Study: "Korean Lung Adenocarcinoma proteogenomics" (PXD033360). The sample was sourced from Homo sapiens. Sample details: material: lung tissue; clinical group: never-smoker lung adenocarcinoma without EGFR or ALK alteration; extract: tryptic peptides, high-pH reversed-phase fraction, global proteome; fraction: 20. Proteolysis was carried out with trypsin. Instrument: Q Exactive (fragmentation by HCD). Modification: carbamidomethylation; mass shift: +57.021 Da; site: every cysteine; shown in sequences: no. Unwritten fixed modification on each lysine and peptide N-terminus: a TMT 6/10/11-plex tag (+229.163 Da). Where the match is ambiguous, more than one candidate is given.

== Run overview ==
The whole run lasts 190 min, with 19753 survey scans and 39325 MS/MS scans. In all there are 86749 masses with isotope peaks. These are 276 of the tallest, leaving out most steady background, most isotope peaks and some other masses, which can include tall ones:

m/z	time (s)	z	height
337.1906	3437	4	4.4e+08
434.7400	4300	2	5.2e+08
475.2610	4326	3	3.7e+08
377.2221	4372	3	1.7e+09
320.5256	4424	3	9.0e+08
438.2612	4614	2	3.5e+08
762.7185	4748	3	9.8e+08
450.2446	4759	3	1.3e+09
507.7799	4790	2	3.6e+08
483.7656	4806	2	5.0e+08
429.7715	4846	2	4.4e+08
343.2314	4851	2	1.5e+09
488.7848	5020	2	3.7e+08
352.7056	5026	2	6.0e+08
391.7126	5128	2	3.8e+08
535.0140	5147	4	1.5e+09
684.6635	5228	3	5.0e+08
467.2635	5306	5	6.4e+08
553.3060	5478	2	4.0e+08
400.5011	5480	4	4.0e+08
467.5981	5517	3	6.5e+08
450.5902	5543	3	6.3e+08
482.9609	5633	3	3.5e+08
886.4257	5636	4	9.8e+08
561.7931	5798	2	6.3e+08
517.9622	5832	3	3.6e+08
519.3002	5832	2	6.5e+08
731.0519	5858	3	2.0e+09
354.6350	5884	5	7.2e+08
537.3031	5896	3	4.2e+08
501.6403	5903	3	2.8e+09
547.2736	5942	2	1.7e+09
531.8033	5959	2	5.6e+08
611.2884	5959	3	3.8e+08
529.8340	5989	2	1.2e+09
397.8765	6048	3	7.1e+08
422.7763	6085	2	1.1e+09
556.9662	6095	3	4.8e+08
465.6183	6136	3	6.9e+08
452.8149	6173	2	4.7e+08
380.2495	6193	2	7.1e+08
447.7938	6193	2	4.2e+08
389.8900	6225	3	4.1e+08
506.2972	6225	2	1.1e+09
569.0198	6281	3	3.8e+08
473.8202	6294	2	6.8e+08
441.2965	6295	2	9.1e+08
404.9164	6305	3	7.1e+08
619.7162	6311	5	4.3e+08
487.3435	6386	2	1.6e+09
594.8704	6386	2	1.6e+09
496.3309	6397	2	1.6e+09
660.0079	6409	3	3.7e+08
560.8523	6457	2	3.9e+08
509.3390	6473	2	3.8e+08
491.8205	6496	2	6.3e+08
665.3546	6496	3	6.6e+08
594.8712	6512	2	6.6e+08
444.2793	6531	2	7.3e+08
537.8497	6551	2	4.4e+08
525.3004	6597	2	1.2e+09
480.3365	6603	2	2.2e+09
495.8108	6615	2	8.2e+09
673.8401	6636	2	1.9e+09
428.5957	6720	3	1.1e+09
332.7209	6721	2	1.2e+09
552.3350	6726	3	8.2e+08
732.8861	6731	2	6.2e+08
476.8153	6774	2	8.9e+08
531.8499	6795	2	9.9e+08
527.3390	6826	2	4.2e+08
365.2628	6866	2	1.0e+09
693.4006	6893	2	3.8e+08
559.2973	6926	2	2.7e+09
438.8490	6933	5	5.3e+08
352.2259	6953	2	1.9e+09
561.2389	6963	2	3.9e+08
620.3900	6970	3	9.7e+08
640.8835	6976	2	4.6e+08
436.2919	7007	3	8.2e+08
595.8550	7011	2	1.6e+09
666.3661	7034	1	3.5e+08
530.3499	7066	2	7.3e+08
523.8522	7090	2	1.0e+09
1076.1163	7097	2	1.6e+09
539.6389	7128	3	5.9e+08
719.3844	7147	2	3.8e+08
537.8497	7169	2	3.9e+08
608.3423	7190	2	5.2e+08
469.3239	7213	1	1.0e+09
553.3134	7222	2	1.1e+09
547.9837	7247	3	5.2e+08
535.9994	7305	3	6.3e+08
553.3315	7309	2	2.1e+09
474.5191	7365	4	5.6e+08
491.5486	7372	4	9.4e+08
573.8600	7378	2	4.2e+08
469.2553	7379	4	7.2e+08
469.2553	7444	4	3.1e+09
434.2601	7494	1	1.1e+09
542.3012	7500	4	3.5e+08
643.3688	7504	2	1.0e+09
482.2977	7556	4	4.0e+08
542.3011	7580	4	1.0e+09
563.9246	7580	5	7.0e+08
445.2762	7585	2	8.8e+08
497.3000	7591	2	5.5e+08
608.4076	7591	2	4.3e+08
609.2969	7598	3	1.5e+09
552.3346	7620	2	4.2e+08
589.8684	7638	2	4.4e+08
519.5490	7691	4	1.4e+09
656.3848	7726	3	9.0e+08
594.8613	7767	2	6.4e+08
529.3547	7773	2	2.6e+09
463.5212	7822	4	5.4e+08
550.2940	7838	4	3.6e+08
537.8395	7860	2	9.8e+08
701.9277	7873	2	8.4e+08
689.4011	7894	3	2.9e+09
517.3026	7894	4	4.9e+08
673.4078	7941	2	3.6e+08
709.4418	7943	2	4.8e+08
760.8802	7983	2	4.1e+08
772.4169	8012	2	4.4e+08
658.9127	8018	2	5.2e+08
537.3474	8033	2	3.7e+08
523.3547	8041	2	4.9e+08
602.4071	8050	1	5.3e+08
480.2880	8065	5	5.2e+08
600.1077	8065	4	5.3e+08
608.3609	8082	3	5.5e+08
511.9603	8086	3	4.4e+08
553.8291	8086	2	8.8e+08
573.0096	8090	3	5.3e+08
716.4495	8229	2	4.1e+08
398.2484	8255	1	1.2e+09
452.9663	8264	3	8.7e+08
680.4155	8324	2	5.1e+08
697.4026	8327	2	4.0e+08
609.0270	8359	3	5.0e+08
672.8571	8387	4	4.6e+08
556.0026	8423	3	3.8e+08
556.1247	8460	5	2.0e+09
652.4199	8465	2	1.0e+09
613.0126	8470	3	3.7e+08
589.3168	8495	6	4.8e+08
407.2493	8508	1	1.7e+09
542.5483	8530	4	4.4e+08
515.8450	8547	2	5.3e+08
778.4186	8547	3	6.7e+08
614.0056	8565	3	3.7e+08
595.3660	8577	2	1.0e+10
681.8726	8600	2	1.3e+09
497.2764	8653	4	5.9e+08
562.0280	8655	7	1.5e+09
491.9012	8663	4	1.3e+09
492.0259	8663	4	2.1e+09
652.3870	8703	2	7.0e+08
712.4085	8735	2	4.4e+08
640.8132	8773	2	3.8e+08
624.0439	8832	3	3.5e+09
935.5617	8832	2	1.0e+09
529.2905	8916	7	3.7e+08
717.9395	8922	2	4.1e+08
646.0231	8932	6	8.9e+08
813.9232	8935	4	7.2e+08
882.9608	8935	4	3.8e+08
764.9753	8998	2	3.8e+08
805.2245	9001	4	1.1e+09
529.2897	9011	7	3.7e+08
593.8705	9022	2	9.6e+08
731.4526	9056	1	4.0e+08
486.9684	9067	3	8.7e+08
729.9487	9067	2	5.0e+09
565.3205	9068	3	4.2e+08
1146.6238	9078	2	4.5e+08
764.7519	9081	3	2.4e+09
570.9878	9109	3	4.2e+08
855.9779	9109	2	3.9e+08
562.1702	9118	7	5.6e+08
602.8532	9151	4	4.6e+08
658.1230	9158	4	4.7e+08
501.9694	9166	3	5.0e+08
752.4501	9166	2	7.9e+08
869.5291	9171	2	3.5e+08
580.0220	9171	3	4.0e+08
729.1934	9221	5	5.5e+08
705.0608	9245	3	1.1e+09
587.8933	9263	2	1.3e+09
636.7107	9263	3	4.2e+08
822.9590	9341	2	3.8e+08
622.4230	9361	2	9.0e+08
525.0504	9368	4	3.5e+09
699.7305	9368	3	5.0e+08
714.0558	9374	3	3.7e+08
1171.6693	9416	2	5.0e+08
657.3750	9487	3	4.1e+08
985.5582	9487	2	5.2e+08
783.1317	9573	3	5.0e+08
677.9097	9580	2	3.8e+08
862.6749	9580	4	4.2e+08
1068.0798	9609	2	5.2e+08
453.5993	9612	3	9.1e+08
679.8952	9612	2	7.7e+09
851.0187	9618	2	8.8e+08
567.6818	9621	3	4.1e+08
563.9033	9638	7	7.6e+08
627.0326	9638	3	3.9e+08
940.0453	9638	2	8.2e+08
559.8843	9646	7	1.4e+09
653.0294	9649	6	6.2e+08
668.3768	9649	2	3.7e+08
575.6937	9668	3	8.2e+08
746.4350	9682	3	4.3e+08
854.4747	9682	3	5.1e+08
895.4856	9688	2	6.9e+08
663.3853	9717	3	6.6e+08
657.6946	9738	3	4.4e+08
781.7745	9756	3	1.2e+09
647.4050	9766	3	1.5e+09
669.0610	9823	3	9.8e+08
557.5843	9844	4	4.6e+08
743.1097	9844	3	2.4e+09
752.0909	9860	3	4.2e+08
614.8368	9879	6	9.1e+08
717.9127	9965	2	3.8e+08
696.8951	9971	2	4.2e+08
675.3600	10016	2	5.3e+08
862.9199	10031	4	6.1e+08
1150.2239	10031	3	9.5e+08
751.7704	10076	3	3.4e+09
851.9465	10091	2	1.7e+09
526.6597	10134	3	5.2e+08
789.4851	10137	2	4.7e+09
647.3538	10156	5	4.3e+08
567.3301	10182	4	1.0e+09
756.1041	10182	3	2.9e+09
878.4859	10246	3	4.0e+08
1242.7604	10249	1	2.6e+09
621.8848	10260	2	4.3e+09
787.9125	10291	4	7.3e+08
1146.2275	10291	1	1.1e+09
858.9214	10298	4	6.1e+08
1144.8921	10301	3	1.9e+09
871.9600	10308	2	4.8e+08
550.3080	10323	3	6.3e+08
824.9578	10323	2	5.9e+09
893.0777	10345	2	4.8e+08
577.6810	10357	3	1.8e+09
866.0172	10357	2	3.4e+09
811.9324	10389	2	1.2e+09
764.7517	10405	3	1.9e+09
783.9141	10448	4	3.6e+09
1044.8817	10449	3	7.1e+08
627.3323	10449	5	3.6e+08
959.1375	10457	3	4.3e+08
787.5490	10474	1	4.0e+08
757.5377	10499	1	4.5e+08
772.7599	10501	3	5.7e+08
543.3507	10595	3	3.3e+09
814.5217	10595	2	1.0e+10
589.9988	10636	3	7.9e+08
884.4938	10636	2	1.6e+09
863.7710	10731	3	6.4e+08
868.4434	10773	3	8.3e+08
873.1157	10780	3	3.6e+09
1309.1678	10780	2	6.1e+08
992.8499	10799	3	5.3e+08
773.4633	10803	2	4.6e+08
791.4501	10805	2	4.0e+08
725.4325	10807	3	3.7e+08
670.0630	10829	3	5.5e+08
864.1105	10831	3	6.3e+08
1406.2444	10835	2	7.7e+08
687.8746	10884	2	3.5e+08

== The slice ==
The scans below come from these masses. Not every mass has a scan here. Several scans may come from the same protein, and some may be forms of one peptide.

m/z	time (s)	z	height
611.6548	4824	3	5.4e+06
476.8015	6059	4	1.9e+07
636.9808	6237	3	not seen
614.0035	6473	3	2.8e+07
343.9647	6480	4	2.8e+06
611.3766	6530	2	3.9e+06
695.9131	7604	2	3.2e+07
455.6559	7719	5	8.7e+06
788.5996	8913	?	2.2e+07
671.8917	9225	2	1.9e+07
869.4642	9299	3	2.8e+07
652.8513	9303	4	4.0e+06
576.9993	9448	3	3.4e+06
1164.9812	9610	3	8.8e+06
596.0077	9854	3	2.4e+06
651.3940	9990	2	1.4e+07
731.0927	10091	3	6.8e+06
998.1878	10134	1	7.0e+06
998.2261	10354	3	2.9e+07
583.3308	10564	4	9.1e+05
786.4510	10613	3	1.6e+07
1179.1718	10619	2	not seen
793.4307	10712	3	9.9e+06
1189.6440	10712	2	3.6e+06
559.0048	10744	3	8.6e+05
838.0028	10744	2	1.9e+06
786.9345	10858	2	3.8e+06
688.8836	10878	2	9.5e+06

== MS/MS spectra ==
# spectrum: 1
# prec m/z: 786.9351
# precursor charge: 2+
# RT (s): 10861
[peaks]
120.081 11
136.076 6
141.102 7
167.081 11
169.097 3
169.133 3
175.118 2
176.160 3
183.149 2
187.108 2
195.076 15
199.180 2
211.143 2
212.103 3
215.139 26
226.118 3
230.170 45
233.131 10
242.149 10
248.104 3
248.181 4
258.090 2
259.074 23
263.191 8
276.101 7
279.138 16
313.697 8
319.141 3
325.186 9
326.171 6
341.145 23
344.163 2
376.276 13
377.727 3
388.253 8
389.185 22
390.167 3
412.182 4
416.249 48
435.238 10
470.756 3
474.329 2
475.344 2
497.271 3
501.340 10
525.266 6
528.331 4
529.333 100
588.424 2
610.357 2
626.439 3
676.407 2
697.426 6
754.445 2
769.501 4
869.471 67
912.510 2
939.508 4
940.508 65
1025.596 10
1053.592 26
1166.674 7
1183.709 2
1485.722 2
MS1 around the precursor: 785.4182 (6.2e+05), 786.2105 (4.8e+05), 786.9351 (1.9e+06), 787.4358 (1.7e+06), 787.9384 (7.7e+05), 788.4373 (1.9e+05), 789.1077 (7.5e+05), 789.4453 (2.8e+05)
Explained peaks:
ion	m/z
internal PA-CO	141.102
internal PA	169.097
internal LP-CO	183.149
internal LP	211.143
y2-CH4SO+	215.139
internal PAG	226.118
tag ion	230.170
internal LQ	242.149
internal QM[Oxidation]-CO	248.104
internal QM[Oxidation]	276.101
y2+	279.138
internal PAGD	341.145
a1+	388.253
y3-H2O+	389.185
y3-NH3+	390.167
internal PAGDA	412.182
b1+	416.249
a2+	501.340
internal PAGDAL	525.266
b2+	529.333
b4+	697.426
b5+	754.445
b6+	869.471
a7+	912.510
b7+	940.508
a8+	1025.596
b8+	1053.592
b9+	1166.674
Match: WLPAGDALLQM[Oxidation]I
Probability: 0.99
Also possible: none found

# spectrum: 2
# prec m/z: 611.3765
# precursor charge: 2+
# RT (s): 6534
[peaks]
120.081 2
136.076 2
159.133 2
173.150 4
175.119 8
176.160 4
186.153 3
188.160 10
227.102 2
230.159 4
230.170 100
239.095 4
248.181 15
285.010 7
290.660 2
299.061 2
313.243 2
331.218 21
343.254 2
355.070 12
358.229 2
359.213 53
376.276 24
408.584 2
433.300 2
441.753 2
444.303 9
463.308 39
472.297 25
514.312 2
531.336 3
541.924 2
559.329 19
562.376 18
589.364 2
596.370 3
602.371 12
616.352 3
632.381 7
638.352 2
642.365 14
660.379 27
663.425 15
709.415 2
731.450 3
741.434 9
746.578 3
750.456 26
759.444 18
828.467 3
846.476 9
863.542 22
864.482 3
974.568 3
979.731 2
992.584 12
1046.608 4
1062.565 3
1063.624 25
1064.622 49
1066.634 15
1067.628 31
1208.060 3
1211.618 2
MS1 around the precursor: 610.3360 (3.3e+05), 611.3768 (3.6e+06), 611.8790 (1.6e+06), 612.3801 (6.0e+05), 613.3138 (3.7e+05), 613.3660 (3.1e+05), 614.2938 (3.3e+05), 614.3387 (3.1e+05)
Explained peaks:
ion	m/z
tag ion	230.170
a1+	331.218
b1+	359.213
y1+	376.276
a2+	444.303
y2+	463.308
b2+	472.297
a3+	531.336
b3+	559.329
y3+	562.376
prec-H2O++	602.371
a4+	632.381
b4-H2O+	642.365
b4+	660.379
y4+	663.425
a5+	731.450
b5-H2O+	741.434
y5+	750.456
b5+	759.444
b6-H2O+	828.467
b6+	846.476
y6+	863.542
Match: ELSTVSK
Probability: 0.99
Also possible: none found

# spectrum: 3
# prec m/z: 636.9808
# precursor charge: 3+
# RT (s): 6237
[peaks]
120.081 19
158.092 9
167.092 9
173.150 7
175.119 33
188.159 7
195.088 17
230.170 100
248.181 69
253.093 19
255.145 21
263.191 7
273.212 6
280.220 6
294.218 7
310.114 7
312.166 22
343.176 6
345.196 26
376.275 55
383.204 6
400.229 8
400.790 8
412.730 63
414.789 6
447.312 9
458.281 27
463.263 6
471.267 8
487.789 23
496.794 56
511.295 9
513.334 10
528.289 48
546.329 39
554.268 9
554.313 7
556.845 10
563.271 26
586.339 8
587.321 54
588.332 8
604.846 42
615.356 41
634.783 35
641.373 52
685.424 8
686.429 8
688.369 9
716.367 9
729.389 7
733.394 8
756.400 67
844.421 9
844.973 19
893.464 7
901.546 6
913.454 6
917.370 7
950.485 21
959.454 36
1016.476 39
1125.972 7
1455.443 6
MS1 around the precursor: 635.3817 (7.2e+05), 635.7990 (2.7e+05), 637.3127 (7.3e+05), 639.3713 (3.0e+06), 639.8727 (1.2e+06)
Explained peaks:
ion	m/z
y1-NH3+	158.092
internal GH-CO	167.092
y1+	175.119
internal GH	195.088
tag ion	230.170
internal HD	253.093
y2-NH3+	255.145
internal DGH	310.114
y3-NH3+	312.166
b1+	345.196
y4-NH3+	383.204
y4+	400.229
b2+	458.281
y5+	471.267
y6+	528.289
b3+	587.321
b9++	634.783
y7+	641.373
a4+	688.369
b4+	716.367
y8+	756.400
b5+	844.421
y9+	893.464
y10+	950.485
b6+	959.454
b7+	1016.476
Match: DLEEQDGHDLGAAGPR
Probability: 0.99
Also possible: none found

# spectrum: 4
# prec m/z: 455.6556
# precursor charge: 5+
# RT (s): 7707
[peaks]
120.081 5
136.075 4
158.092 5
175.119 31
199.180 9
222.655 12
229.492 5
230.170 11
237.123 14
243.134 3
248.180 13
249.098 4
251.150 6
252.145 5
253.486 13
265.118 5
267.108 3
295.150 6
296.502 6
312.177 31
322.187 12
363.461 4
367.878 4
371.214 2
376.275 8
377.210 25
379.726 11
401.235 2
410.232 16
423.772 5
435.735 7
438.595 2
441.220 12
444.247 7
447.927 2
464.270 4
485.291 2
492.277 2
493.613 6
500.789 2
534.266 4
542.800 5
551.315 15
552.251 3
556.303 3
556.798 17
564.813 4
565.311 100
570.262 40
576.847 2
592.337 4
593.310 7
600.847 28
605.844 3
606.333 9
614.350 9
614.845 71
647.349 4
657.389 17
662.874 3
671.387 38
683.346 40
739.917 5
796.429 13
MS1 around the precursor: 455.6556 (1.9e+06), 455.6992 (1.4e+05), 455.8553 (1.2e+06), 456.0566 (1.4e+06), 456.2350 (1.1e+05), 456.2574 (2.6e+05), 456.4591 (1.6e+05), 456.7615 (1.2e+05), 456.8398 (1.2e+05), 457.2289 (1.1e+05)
Explained peaks:
ion	m/z
y1-NH3+	158.092
y1+	175.119
tag ion	230.170
internal EL	243.134
internal EH-H2O	249.098
internal IH	251.150
b4+++	253.486
internal EH	267.108
y2-NH3+	295.150
b5+++	296.502
y2+	312.177
b4-NH3++	371.214
b7+++	377.210
b4++	379.726
b8+++	410.232
b5-NH3++	435.735
y3+	441.220
b5++	444.247
b9+++	447.927
b6-NH3++	492.277
b10+++	493.613
b6++	500.789
y4-H2O+	552.251
b7-H2O++	556.303
b7-NH3++	556.798
y9-NH3++	564.813
b7++	565.311
y4+	570.262
b8-H2O++	605.844
b8-NH3++	606.333
b8++	614.845
b9-NH3++	662.874
b9++	671.387
y5+	683.346
b10++	739.917
y6+	796.429
Match: RTRDELEVIHLIEEHR
Probability: 0.99
Also possible: none found

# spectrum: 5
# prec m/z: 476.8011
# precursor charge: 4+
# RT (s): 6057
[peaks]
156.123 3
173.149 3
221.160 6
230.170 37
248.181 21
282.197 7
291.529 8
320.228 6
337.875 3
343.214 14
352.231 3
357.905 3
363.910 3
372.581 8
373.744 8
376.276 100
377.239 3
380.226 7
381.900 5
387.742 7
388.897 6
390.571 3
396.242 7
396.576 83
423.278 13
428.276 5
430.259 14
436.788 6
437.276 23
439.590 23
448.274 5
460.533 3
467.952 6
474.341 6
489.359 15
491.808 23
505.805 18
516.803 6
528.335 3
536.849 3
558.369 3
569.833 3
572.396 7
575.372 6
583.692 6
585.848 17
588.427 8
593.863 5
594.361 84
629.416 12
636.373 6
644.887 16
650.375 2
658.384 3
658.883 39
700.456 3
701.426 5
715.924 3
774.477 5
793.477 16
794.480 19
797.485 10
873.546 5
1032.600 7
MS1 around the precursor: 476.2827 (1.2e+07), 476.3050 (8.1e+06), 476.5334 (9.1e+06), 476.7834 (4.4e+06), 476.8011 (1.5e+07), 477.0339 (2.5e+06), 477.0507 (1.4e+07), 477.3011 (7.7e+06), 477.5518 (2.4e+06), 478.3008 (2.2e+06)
Explained peaks:
ion	m/z
tag ion	230.170
b3+++	291.529
y1+	376.276
b6+++	396.576
b3-NH3++	428.276
b3++	436.788
b7+++	439.590
b5-NH3++	528.335
b5++	536.849
b6-NH3++	585.848
y3+	588.427
b6++	594.361
b7-NH3++	650.375
b7++	658.883
Match: RKEVTDEIVK
Probability: 0.80
Also possible: anything else (0.20)

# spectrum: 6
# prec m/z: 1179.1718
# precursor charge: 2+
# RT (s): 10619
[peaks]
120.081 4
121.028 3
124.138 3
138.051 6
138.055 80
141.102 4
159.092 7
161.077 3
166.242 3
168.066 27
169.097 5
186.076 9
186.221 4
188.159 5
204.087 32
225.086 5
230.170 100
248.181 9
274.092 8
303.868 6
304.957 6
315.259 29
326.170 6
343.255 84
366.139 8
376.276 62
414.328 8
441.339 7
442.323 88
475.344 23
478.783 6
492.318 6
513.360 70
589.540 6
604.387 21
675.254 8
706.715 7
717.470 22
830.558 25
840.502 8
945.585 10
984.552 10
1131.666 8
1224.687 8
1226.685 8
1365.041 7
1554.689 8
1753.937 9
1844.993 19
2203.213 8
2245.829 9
Explained peaks:
ion	m/z
internal AP-CO	141.102
immonium W	159.092
internal AP	169.097
tag ion	230.170
a1+	315.259
b1+	343.255
y1+	376.276
a2+	414.328
b2+	442.323
y2+	475.344
b3+	513.360
y3+	604.387
y4+	717.470
y5+	830.558
b6+	840.502
y6+	945.585
b8+	984.552
y7+	1131.666
b10+	1226.685
y14+	1844.993
Match: LVAPTEGSLEWDILEVK
Probability: 0.99
Also possible: none found

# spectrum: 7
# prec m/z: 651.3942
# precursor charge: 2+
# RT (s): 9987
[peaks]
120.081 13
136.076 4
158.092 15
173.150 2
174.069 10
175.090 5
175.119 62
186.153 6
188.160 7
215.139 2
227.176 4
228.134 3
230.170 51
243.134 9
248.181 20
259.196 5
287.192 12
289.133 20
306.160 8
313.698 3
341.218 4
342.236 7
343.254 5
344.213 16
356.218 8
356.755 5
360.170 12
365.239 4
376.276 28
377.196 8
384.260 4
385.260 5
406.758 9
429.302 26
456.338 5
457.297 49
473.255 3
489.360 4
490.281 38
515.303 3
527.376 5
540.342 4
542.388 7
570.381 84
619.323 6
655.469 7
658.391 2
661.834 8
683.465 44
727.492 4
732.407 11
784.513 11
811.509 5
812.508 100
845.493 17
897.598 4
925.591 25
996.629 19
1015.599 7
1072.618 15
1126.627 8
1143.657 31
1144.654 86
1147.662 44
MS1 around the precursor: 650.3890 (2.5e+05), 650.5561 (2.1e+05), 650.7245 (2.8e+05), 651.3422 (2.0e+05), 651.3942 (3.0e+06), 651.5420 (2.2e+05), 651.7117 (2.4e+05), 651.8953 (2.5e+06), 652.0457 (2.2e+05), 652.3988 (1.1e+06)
Explained peaks:
ion	m/z
y1-NH3+	158.092
y1+	175.119
internal IE-CO	215.139
internal IL	227.176
tag ion	230.170
internal IE	243.134
a1+	259.196
b1+	287.192
y2-NH3+	289.133
y2+	306.160
b2+	344.213
internal LIE	356.218
y3-NH3+	360.170
y3+	377.196
a3+	429.302
b3+	457.297
y4-NH3+	473.255
y4+	490.281
a4+	542.388
b4+	570.381
y5+	619.323
a5+	655.469
b5+	683.465
y6+	732.407
a6+	784.513
b6+	812.508
y7+	845.493
a7+	897.598
b7+	925.591
b8+	996.629
y9+	1015.599
Match: GGILIELAMR
Probability: 0.99
Also possible: none found

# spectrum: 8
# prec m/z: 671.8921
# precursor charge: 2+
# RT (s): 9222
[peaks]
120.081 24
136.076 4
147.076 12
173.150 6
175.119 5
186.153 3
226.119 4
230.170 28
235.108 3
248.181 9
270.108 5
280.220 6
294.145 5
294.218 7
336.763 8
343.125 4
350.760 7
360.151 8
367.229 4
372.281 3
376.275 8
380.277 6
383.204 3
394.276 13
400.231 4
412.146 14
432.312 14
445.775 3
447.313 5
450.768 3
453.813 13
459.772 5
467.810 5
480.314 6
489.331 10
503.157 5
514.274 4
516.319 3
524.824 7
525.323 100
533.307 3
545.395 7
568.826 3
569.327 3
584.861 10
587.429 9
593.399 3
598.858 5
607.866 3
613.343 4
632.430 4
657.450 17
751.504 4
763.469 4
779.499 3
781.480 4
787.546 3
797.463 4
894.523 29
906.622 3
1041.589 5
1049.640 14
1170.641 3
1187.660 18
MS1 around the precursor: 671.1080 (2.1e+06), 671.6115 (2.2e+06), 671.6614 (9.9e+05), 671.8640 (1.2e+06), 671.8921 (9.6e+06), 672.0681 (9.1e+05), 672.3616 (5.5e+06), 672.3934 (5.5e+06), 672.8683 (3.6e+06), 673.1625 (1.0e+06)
Explained peaks:
ion	m/z
immonium F	120.081
y1+	147.076
tag ion	230.170
y2+	294.145
b4++	467.810
b5-H2O++	516.319
b5++	525.323
b1+	587.429
b6++	598.858
b3+	787.546
b5+	1049.640
Match: KLSFDFQ
Probability: 0.85
Also possible: anything else (0.15)
Apparently also in the isolation window: HLISTHFAPGDFQGFALVNPQR (4+, m/z 671.11): y1+ 175.119, y3+ 400.231, b2+ 480.314, y4+ 514.274, b3+ 593.399, y5+ 613.343, b5+ 781.480, y7+ 797.463

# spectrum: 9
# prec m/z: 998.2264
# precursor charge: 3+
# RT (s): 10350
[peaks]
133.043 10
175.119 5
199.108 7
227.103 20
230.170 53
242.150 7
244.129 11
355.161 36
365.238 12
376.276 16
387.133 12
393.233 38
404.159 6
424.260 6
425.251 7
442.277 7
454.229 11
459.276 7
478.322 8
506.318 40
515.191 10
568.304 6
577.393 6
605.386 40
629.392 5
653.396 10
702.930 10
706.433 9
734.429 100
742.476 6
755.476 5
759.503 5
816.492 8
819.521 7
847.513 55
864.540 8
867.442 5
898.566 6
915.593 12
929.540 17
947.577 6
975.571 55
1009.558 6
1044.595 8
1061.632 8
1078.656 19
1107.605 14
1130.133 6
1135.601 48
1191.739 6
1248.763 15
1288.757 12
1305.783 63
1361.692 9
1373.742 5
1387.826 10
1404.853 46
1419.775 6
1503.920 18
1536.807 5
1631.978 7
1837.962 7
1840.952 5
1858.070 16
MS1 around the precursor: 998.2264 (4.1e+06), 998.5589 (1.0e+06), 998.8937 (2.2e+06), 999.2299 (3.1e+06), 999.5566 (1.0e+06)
Explained peaks:
ion	m/z
immonium C(cam)	133.043
internal PE-CO	199.108
internal PE	227.103
tag ion	230.170
internal IQ	242.150
internal PEQ	355.161
a1+	365.238
y1+	376.276
internal CPE	387.133
b1+	393.233
internal PEQV	454.229
a2+	478.322
b2+	506.318
internal QCPE	515.191
a3+	577.393
b3+	605.386
y3-NH3+	629.392
y10++	653.396
y11++	702.930
a4+	706.433
b4+	734.429
y4-NH3+	742.476
y4+	759.503
y13++	816.492
a5+	819.521
b5+	847.513
y6-NH3+	898.566
y6+	915.593
y15++	929.540
a6+	947.577
b6+	975.571
y16++	1009.558
y7-NH3+	1061.632
y7+	1078.656
a7+	1107.605
y18++	1130.133
b7+	1135.601
y8+	1191.739
y9+	1248.763
y10-NH3+	1288.757
y10+	1305.783
b9+	1361.692
y11-NH3+	1387.826
y11+	1404.853
y12+	1503.920
y13+	1631.978
y15+	1858.070
Match: YLVEIQCPEQVVGGIYGVLNRK
Probability: 0.99
Also possible: none found

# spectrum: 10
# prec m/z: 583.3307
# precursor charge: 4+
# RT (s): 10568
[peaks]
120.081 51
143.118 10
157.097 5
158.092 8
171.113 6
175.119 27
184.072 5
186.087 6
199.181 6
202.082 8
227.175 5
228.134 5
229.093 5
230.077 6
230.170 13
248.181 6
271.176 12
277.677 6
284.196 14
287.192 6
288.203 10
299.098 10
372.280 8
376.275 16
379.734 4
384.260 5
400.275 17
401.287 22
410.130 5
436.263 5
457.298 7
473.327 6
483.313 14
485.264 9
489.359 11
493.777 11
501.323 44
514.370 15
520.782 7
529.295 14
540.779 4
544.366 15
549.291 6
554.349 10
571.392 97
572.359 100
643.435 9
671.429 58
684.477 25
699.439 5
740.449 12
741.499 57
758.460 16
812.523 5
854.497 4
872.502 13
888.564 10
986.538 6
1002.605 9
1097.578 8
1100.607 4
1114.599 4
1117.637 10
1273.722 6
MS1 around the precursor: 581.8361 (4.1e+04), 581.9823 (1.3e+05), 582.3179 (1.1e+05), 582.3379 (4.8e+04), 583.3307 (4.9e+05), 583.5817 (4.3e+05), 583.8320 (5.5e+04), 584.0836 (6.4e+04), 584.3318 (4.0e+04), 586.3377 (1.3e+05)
Explained peaks:
ion	m/z
immonium F	120.081
internal AV-CO	143.118
internal GV	157.097
y1-NH3+	158.092
internal AV	171.113
y1+	175.119
internal SN-H2O	184.072
internal NA	186.087
internal LL-CO	199.181
internal SN	202.082
internal LL	227.175
internal AGV	228.134
internal NN	229.093
internal DN	230.077
tag ion	230.170
y2-NH3+	271.176
internal LGL	284.196
b1+	287.192
y2+	288.203
a2+	372.280
y3-NH3+	384.260
b2+	400.275
y3+	401.287
a3+	473.327
b3-H2O+	483.313
b3+	501.323
y4+	514.370
a4+	544.366
b4-H2O+	554.349
y5+	571.392
b4+	572.359
a5+	643.435
b5+	671.429
y6+	684.477
b6-H2O+	740.449
y7+	741.499
b6+	758.460
b7-H2O+	854.497
b7+	872.502
y8+	888.564
b8+	986.538
y9+	1002.605
b10-NH3+	1097.578
y10-NH3+	1100.607
b10+	1114.599
y10+	1117.637
y12+	1273.722
Match: GLTAVSNNAGVDNFGLGLLLR
Probability: 0.99
Also possible: none found

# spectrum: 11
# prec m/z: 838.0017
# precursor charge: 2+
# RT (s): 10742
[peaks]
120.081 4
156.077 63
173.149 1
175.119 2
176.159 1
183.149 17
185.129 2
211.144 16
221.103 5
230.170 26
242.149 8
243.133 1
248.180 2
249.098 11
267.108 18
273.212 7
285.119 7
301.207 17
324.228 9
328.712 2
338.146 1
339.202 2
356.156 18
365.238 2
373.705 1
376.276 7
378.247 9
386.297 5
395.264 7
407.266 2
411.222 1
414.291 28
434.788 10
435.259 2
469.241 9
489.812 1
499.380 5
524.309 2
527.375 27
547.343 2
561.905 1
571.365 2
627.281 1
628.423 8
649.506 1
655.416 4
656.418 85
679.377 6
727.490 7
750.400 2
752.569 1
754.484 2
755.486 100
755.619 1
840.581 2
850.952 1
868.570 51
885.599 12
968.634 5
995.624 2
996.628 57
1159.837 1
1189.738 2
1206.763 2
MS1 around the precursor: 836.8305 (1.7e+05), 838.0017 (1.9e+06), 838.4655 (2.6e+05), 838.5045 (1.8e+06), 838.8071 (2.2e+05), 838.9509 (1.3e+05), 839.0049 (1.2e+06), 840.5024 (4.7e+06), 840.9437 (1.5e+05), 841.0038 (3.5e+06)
Explained peaks:
ion	m/z
y1+	156.077
internal PL-CO	183.149
internal IA	185.129
internal PL	211.144
tag ion	230.170
internal LQ	242.149
internal IE	243.133
y2-H2O+	267.108
a1+	273.212
y2+	285.119
b1+	301.207
internal PLI	324.228
y3-H2O+	338.146
internal LQP	339.202
y3+	356.156
a2+	386.297
internal PLIA	395.264
b2+	414.291
y4+	469.241
a3+	499.380
internal PLIAE	524.309
b3+	527.375
a4+	628.423
b4+	656.418
y6+	679.377
a5+	727.490
b5+	755.486
a6+	840.581
b6+	868.570
a7+	968.634
b7+	996.628
b9-NH3+	1189.738
b9+	1206.763
Match: ALIEVLQPLIAEH
Probability: 0.99
Also possible: none found

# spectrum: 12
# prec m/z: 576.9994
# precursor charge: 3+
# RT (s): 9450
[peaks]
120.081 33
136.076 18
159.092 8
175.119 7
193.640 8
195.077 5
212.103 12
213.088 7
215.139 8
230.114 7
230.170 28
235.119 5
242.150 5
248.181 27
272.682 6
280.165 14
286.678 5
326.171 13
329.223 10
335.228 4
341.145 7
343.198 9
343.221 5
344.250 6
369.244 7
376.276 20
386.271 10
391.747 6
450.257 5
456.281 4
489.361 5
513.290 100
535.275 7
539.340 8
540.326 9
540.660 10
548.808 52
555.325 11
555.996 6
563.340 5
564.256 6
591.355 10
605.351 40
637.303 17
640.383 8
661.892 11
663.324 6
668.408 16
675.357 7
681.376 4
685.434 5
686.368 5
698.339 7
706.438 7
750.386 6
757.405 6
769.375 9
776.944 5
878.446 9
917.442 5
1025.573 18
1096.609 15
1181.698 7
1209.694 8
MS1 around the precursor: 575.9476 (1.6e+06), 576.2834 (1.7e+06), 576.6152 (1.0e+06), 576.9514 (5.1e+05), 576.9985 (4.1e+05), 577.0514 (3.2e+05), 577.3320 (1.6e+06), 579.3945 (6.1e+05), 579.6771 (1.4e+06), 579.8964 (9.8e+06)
Against scan 1, the neutral mass is about 156.12 Da heavier. Shifted by that mass: scan 1's b6+ to 1025.573 (b7+ here), b7+ to 1096.609 (b8+ here), b8+ to 1209.694 (b9+ here).
Explained peaks:
ion	m/z
immonium W	159.092
b1++	193.640
y2-CH4SO+	215.139
tag ion	230.170
internal LQ	242.150
b2++	286.678
internal PAGD	341.145
y3-CH4SO+	343.198
b3++	343.221
b1+	386.271
b4++	391.747
y4-CH4SO+	456.281
b7++	513.290
b8++	548.808
b2-NH3+	555.325
b9++	605.351
b10++	661.892
b3-NH3+	668.408
b3+	685.434
b7+	1025.573
b8+	1096.609
a9+	1181.698
b9+	1209.694
Match: RWLPAGDALLQM[Oxidation]I
Probability: 0.90
Also possible: none found

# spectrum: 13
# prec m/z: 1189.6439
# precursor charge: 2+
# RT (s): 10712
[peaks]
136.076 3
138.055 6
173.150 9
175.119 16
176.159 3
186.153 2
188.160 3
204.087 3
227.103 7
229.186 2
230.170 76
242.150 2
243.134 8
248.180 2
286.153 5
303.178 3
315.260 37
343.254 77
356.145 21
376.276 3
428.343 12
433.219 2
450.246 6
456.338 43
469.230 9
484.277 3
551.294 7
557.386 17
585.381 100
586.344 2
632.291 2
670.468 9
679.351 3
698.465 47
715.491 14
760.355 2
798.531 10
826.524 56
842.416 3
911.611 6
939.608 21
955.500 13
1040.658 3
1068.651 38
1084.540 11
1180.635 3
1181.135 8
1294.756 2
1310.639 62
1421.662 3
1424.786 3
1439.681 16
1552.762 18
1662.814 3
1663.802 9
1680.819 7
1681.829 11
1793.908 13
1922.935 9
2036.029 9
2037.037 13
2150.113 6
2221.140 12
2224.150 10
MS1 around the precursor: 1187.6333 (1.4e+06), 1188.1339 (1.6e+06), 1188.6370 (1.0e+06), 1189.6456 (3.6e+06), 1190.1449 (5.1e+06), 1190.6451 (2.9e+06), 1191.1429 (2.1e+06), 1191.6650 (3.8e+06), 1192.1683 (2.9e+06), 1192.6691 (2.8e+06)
Explained peaks:
ion	m/z
immonium Y	136.076
y1+	175.119
internal EP	227.103
tag ion	230.170
internal LQ	242.150
internal LE	243.134
y2-NH3+	286.153
y2+	303.178
a1+	315.260
b1+	343.254
internal EPE	356.145
a2+	428.343
y3-NH3+	433.219
y3+	450.246
b2+	456.338
internal LEPE	469.230
internal LELQ	484.277
y4+	551.294
a3+	557.386
b3+	585.381
internal PEELY	632.291
a4+	670.468
y5+	679.351
b4+	698.465
internal PEELYQ	760.355
a5+	798.531
b5+	826.524
y6+	842.416
a6+	911.611
b6+	939.608
y7+	955.500
a7+	1040.658
b7+	1068.651
y8+	1084.540
prec-H2O++	1180.635
prec-NH3++	1181.135
b9+	1294.756
y10+	1310.639
y11-H2O+	1421.662
y11+	1439.681
y12+	1552.762
y13-H2O+	1662.814
y13-NH3+	1663.802
y13+	1680.819
y13+ 13C	1681.829
y14+	1793.908
y15+	1922.935
y16+	2036.029
y16+ 13C	2037.037
Match: LLELQLEPEELYQTFQR
Probability: 0.99
Also possible: none found

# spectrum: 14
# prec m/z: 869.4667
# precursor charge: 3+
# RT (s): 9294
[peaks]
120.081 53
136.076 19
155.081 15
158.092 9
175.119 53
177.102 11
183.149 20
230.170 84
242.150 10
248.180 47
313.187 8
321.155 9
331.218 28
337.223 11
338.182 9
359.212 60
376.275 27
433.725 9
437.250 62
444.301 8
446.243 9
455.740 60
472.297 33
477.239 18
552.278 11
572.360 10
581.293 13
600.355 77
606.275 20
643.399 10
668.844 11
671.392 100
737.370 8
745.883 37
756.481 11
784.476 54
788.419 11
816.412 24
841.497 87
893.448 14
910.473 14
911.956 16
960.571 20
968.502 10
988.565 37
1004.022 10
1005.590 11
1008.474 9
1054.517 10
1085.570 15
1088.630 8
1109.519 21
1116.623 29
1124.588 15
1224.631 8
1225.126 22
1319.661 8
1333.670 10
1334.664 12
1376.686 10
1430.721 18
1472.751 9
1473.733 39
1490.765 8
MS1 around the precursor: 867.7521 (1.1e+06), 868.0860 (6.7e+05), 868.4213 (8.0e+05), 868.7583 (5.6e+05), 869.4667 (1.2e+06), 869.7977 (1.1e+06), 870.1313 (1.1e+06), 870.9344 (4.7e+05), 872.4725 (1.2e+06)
Explained peaks:
ion	m/z
immonium F	120.081
immonium Y	136.076
internal PG	155.081
y1-NH3+	158.092
y1+	175.119
tag ion	230.170
internal LQ	242.150
internal LQA	313.187
y2-NH3+	321.155
a1+	331.218
y2+	338.182
b1+	359.212
y3+	437.250
a2+	444.301
y7++	455.740
b2+	472.297
y4+	552.278
a3+	572.360
internal PGPITD	581.293
b3+	600.355
a4+	643.399
y11++	668.844
b4+	671.392
y13-NH3++	737.370
y13++	745.883
a5+	756.481
b5+	784.476
b6+	841.497
y7-NH3+	893.448
y7+	910.473
y16++	911.956
a7+	960.571
y17++	968.502
b7+	988.565
y18++	1004.022
y8-NH3+	1008.474
b18++	1085.570
a8+	1088.630
y9-NH3+	1109.519
b8+	1116.623
y20++	1124.588
y11-NH3+	1319.661
y12-NH3+	1376.686
y13-H2O+	1472.751
y13-NH3+	1473.733
y13+	1490.765
Match: ELQALGFQPGPITDTTRDVYR
Probability: 0.99
Also possible: none found

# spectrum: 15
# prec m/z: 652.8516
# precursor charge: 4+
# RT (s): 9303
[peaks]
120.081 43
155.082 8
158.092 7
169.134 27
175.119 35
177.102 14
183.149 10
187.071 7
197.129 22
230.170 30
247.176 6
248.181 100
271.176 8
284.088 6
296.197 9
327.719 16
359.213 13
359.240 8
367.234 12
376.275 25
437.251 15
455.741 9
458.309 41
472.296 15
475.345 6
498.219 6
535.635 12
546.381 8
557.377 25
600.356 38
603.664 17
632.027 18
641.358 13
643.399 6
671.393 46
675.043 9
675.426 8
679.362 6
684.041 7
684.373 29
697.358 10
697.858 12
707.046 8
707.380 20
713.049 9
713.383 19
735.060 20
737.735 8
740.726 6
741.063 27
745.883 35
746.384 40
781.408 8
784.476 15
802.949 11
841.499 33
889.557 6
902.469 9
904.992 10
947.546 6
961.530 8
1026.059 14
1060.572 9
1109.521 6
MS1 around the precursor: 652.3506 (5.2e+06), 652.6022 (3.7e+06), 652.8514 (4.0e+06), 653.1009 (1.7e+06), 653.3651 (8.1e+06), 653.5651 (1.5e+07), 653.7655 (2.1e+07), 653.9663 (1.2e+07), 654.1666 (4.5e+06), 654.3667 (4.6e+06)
Explained peaks:
ion	m/z
immonium F	120.081
y1-NH3+	158.092
y1+	175.119
tag ion	230.170
b1+	359.213
y3+	437.251
y7++	455.741
b2+	472.296
b3+	600.356
a4+	643.399
b4+	671.393
y12++	697.358
y12++ 13C	697.858
y13++	745.883
y13++ 13C	746.384
b5+	784.476
b6+	841.499
y9-NH3+	1109.521
Match: ELQALGFQPGPITDTTRDVYR as its M+2 isotope
Probability: 0.99
Also possible: none found

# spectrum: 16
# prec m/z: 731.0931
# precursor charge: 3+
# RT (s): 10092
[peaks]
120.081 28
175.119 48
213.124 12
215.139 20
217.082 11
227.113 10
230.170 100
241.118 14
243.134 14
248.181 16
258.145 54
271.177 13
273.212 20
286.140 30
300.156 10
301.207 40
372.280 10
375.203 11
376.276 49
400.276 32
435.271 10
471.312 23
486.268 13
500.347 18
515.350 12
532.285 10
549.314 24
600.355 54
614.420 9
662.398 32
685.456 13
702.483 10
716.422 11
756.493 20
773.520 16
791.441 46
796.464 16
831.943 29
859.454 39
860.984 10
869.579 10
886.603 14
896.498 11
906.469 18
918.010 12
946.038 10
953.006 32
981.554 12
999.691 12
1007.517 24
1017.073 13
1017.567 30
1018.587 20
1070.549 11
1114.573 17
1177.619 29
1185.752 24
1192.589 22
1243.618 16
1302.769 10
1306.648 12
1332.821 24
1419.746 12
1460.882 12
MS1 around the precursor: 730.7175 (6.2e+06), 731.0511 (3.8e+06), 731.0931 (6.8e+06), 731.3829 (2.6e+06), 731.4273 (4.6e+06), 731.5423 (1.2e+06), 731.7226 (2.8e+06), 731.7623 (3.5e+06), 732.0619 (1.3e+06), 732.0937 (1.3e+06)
Explained peaks:
ion	m/z
immonium F	120.081
internal EL-CO	215.139
tag ion	230.170
internal EL	243.134
a1+	273.212
internal VAE	300.156
b1+	301.207
a2+	372.280
y1+	376.276
b2+	400.276
b3+	471.312
y7++	500.347
y2-NH3+	515.350
b4+	600.355
y3-NH3+	614.420
y4-NH3+	685.456
y4+	702.483
y5-NH3+	756.493
y5+	773.520
y12++	796.464
b6+	859.454
y13++	860.984
y6-NH3+	869.579
y6+	886.603
y14++	896.498
y15++	946.038
y7+	999.691
y9+	1185.752
b9+	1192.589
y10+	1332.821
y11+	1460.882
Match: AVAEMQFGELLAAVRK
Probability: 0.99
Also possible: none found

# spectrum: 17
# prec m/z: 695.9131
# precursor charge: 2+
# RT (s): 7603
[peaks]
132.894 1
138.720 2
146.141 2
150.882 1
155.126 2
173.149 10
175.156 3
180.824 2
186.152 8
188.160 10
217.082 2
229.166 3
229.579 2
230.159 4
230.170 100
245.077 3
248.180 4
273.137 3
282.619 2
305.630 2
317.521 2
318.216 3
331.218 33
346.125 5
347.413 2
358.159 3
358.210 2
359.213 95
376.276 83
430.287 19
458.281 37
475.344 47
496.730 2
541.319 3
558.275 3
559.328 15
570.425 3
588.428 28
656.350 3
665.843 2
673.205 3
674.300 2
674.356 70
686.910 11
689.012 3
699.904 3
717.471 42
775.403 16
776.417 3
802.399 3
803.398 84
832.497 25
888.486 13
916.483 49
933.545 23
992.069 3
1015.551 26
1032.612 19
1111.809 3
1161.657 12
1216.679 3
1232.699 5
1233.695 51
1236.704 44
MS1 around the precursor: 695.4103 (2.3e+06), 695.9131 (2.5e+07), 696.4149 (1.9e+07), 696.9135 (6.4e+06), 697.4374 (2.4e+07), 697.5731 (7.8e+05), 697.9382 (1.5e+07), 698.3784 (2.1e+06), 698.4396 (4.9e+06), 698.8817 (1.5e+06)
Explained peaks:
ion	m/z
internal TD	217.082
tag ion	230.170
internal DE	245.077
a1+	331.218
internal TDE	346.125
internal DEI	358.159
b1+	359.213
y1+	376.276
a2+	430.287
b2+	458.281
y2+	475.344
b3-H2O+	541.319
b3+	559.328
y3+	588.428
b4-H2O+	656.350
b4+	674.356
prec-H2O++	686.910
y4+	717.471
a5+	775.403
b5+	803.398
y5+	832.497
a6+	888.486
b6+	916.483
y6+	933.545
b7+	1015.551
y7+	1032.612
Match: EVTDEIVK
Probability: 0.99
Also possible: none found

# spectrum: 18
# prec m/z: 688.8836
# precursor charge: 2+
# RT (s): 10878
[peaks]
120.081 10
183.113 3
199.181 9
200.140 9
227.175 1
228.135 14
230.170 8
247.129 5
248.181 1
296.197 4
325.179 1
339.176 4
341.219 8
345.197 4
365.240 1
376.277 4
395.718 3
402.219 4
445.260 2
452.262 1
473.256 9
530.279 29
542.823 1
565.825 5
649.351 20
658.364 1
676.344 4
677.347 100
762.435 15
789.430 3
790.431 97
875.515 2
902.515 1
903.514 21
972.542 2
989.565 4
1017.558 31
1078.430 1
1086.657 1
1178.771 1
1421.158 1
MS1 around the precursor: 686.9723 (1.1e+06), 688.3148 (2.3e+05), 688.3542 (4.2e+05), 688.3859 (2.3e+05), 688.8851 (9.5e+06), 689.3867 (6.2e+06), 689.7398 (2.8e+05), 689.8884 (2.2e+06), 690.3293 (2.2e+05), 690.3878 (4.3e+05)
Explained peaks:
ion	m/z
immonium F	120.081
internal LI-CO	199.181
internal IN-CO	200.140
internal LI	227.175
internal IN	228.135
tag ion	230.170
y2+	247.129
internal LIN	341.219
b1+	345.197
b2+	402.219
a3+	445.260
b3+	473.256
b4+	530.279
a5+	649.351
b5+	677.347
a6+	762.435
b6+	790.431
a7+	875.515
b7+	903.514
a8+	989.565
b8+	1017.558
Match: DGAGFLINLID
Probability: 0.99
Also possible: none found

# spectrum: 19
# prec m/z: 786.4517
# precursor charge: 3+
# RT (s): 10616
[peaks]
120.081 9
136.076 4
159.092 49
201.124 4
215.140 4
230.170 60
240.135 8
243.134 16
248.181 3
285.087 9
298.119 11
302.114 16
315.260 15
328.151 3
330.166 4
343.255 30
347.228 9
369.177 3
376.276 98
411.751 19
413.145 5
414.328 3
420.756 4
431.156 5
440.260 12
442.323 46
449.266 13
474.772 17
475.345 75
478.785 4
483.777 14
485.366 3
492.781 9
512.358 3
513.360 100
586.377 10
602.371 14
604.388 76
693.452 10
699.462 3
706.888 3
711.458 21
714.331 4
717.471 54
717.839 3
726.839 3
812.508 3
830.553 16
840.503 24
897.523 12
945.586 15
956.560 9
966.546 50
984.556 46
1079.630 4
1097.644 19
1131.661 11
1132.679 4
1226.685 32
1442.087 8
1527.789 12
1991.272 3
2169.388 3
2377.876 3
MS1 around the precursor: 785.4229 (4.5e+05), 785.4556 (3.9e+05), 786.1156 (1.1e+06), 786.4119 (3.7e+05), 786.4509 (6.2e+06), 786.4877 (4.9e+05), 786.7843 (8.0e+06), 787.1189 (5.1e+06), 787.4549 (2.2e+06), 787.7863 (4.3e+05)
The same neutral mass as scan 6, in a different charge state and at about the same time. The peaks in common include that scan's b10+, y1+, y2+, y3+, y4+, y5+, y6+ and y7+.
Explained peaks:
ion	m/z
immonium W	159.092
internal SL	201.124
internal LE-CO	215.140
tag ion	230.170
internal LE	243.134
internal WD	302.114
a1+	315.260
internal PTE	328.151
internal SLE	330.166
b1+	343.255
y1+	376.276
internal EWD-H2O	413.145
a2+	414.328
internal EWD	431.156
b2+	442.323
y2+	475.345
a3+	485.366
b3+	513.360
y3-H2O+	586.377
y3+	604.388
b5-H2O+	693.452
y4-H2O+	699.462
b5+	711.458
y4+	717.471
a6+	812.508
y5+	830.553
b6+	840.503
b7+	897.523
y6+	945.586
a8+	956.560
b8-H2O+	966.546
b8+	984.556
b9-H2O+	1079.630
b9+	1097.644
y7+	1131.661
b10+	1226.685
b12+	1527.789
Match: LVAPTEGSLEWDILEVK
Probability: 0.99
Also possible: none found

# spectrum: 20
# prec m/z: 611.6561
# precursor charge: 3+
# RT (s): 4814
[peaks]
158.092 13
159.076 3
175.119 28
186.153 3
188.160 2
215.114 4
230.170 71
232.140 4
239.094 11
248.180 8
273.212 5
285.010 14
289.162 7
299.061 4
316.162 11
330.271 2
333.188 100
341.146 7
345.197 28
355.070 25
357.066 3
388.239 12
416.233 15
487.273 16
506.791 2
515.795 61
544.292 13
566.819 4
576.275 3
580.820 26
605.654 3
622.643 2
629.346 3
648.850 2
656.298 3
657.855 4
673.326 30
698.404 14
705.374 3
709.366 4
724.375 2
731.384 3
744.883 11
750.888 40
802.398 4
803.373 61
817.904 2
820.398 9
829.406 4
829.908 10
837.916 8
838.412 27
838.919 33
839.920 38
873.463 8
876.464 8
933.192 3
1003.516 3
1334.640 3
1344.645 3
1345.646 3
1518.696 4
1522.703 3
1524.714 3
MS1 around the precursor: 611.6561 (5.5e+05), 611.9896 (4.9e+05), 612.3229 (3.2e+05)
Explained peaks:
ion	m/z
y1-NH3+	158.092
internal TG	159.076
y1+	175.119
y2-NH3+	215.114
tag ion	230.170
y2+	232.140
y3-NH3+	316.162
y3+	333.188
internal PGAD	341.146
b1+	345.197
a2+	388.239
b2+	416.233
b3+	487.273
y8-H2O++	506.791
y8++	515.795
b4+	544.292
y6+	576.275
b8++	580.820
prec-H2O+++	605.654
b9++	629.346
b10-H2O++	648.850
y7-NH3+	656.298
b10++	657.855
y7+	673.326
y13++	709.366
y14++	744.883
b12++	750.888
b7+	803.373
Match: DAAGSGDKPGADTGR
Probability: 0.99
Also possible: none found

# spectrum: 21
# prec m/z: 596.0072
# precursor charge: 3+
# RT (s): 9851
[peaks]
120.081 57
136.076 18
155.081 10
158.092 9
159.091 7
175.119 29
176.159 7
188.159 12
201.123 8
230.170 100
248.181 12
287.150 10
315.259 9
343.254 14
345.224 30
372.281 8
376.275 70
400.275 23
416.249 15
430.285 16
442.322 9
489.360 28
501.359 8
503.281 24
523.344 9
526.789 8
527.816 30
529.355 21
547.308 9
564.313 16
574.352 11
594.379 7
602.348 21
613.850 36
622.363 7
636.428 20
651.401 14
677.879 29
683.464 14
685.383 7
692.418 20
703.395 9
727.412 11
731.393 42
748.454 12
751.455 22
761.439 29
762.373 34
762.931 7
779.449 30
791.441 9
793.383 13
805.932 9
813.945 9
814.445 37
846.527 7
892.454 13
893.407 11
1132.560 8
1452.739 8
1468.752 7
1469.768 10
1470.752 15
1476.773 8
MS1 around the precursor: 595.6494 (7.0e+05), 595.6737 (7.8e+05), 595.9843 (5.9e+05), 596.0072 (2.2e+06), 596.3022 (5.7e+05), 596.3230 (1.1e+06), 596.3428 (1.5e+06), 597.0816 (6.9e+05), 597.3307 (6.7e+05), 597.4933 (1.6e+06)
Explained peaks:
ion	m/z
immonium F	120.081
immonium W	159.091
tag ion	230.170
y1+	376.275
b1+	416.249
y2+	489.360
b2+	503.281
y6++	527.816
a3+	574.352
b3+	602.348
y3+	636.428
y9++	685.383
a4+	703.395
b4+	731.393
y4+	751.455
b7-NH3+	1132.560
Match: WSVEFRDFLK as its M+1 isotope
Probability: 0.99
Also possible: none found

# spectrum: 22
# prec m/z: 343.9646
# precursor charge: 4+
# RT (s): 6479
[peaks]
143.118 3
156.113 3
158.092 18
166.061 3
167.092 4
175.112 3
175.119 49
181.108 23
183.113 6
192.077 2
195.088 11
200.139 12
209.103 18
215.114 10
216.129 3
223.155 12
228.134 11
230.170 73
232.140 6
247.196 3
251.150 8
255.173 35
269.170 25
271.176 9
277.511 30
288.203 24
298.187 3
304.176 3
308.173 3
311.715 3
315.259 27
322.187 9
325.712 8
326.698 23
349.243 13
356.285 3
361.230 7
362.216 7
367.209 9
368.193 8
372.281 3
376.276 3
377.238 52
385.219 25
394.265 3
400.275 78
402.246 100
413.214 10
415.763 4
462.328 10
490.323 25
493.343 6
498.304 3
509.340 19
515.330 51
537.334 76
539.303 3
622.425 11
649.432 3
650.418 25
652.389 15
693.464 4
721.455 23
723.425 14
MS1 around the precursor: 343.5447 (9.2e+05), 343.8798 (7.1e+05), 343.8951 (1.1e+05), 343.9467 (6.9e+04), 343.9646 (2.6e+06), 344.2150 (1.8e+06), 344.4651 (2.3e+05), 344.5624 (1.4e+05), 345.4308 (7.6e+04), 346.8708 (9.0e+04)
Explained peaks:
ion	m/z
y1-NH3+	158.092
internal GH-CO	167.092
y1+	175.119
internal AH-CO	181.108
internal GH	195.088
internal LN-CO	200.139
internal AH	209.103
internal HI-CO	223.155
internal LN	228.134
tag ion	230.170
internal HI	251.150
b3++	269.170
y2-NH3+	271.176
y2+	288.203
internal GHI	308.173
a1+	315.259
internal HIA	322.187
b4++	325.712
y5++	326.698
b5++	361.230
y6++	362.216
a2+	372.281
y3-NH3+	385.219
b2+	400.275
y3+	402.246
y4-NH3+	498.304
a3+	509.340
y4+	515.330
b3+	537.334
a4+	622.425
b4+	650.418
y5+	652.389
a5+	693.464
b5+	721.455
y6+	723.425
Match: IGHIAHLNLR
Probability: 0.99
Also possible: none found

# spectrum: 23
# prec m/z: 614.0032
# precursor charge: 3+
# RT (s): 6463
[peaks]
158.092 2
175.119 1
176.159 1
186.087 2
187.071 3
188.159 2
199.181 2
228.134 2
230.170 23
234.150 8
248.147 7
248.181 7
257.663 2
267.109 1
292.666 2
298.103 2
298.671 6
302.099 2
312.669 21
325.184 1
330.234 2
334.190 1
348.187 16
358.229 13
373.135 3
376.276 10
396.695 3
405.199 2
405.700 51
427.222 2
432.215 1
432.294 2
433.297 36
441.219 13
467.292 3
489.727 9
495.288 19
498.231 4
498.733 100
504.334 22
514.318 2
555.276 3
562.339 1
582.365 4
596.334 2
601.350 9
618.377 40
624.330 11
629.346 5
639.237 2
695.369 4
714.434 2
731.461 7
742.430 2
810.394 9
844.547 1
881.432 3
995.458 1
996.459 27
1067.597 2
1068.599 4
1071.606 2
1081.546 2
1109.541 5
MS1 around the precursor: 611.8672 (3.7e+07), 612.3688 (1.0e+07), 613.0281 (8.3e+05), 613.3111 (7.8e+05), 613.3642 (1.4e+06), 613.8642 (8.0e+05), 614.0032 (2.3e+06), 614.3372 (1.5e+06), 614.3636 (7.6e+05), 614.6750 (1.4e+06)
Explained peaks:
ion	m/z
internal NA-CO	158.092
internal NA	186.087
internal AD	187.071
internal IN	228.134
tag ion	230.170
b2++	248.147
internal HE	267.109
internal DAD	302.099
b3++	312.669
a1+	330.234
b4++	348.187
b1+	358.229
internal ADAD	373.135
y1+	376.276
b5-H2O++	396.695
b5++	405.700
b6-H2O++	432.215
y2+	433.297
b6++	441.219
a2+	467.292
b7-H2O++	489.727
b2+	495.288
b7++	498.733
y3+	504.334
b8++	555.276
a3+	596.334
y4-NH3+	601.350
y4+	618.377
b3+	624.330
b4+	695.369
y5-NH3+	714.434
y5+	731.461
b5+	810.394
y6+	844.547
b6+	881.432
b7+	996.459
a8+	1081.546
b8+	1109.541
Match: QHEADADLINAGK
Probability: 0.99
Also possible: none found

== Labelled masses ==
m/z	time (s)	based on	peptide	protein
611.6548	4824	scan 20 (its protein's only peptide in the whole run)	DAAGSGDKPGADTGR	MRPL53 (rests on one peptide)
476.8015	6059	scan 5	RKEVTDEIVK (uncertain)	WARS1, if the peptide is right
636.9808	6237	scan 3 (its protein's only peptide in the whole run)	DLEEQDGHDLGAAGPR	UNKL (rests on one peptide)
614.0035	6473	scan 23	QHEADADLINAGK	OXCT1
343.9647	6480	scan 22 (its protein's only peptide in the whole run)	IGHIAHLNLR	TRMT5 (rests on one peptide)
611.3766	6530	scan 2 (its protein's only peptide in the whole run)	ELSTVSK	AKAP1 (rests on one peptide)
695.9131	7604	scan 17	EVTDEIVK	WARS1
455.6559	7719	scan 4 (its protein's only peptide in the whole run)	RTRDELEVIHLIEEHR	RO60 (rests on one peptide)
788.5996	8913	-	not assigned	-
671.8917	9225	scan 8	KLSFDFQ	WARS1
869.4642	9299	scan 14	ELQALGFQPGPITDTTRDVYR	LEMD2
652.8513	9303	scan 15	ELQALGFQPGPITDTTRDVYR as its M+2 isotope	LEMD2
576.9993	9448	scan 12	RWLPAGDALLQM[Oxidation]I	EEF2
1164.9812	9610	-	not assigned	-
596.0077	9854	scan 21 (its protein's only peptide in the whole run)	WSVEFRDFLK as its M+1 isotope	STK10 (rests on one peptide)
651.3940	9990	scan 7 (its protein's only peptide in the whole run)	GGILIELAMR	GOLPH3L (rests on one peptide)
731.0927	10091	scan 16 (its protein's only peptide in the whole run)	AVAEMQFGELLAAVRK	TRIM16 (rests on one peptide)
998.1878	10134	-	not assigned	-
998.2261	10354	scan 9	YLVEIQCPEQVVGGIYGVLNRK	EEF2
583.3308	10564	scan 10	GLTAVSNNAGVDNFGLGLLLR	OXCT1
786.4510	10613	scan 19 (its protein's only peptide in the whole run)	LVAPTEGSLEWDILEVK	WDR41 (rests on one peptide)
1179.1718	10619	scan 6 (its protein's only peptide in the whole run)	LVAPTEGSLEWDILEVK	WDR41 (rests on one peptide)
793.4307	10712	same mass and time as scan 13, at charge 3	LLELQLEPEELYQTFQR	EEF2
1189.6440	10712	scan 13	LLELQLEPEELYQTFQR	EEF2
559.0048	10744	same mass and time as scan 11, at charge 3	ALIEVLQPLIAEH	WARS1
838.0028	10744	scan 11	ALIEVLQPLIAEH	WARS1
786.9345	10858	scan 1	WLPAGDALLQM[Oxidation]I	EEF2
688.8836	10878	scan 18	DGAGFLINLID	EEF2

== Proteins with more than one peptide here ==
- Scans 1, 9, 12, 13 and 18: 5 peptides of Elongation factor 2 (EEF2, P13639). These scans cover residues 94-104, 164-180, 342-354 and 745-766 of its 858 residues.
- Scans 8, 11 and 17: 3 peptides of Tryptophan--tRNA ligase, cytoplasmic (WARS1, P23381). These scans cover residues 433-445, 451-458 and 465-471 of its 471 residues. Scan 5 may belong here too.
- Scans 10 and 23: 2 peptides of Succinyl-CoA:3-ketoacid coenzyme A transferase 1, mitochondrial (OXCT1, P55809). These scans cover residues 84-104 and 356-368 of its 520 residues.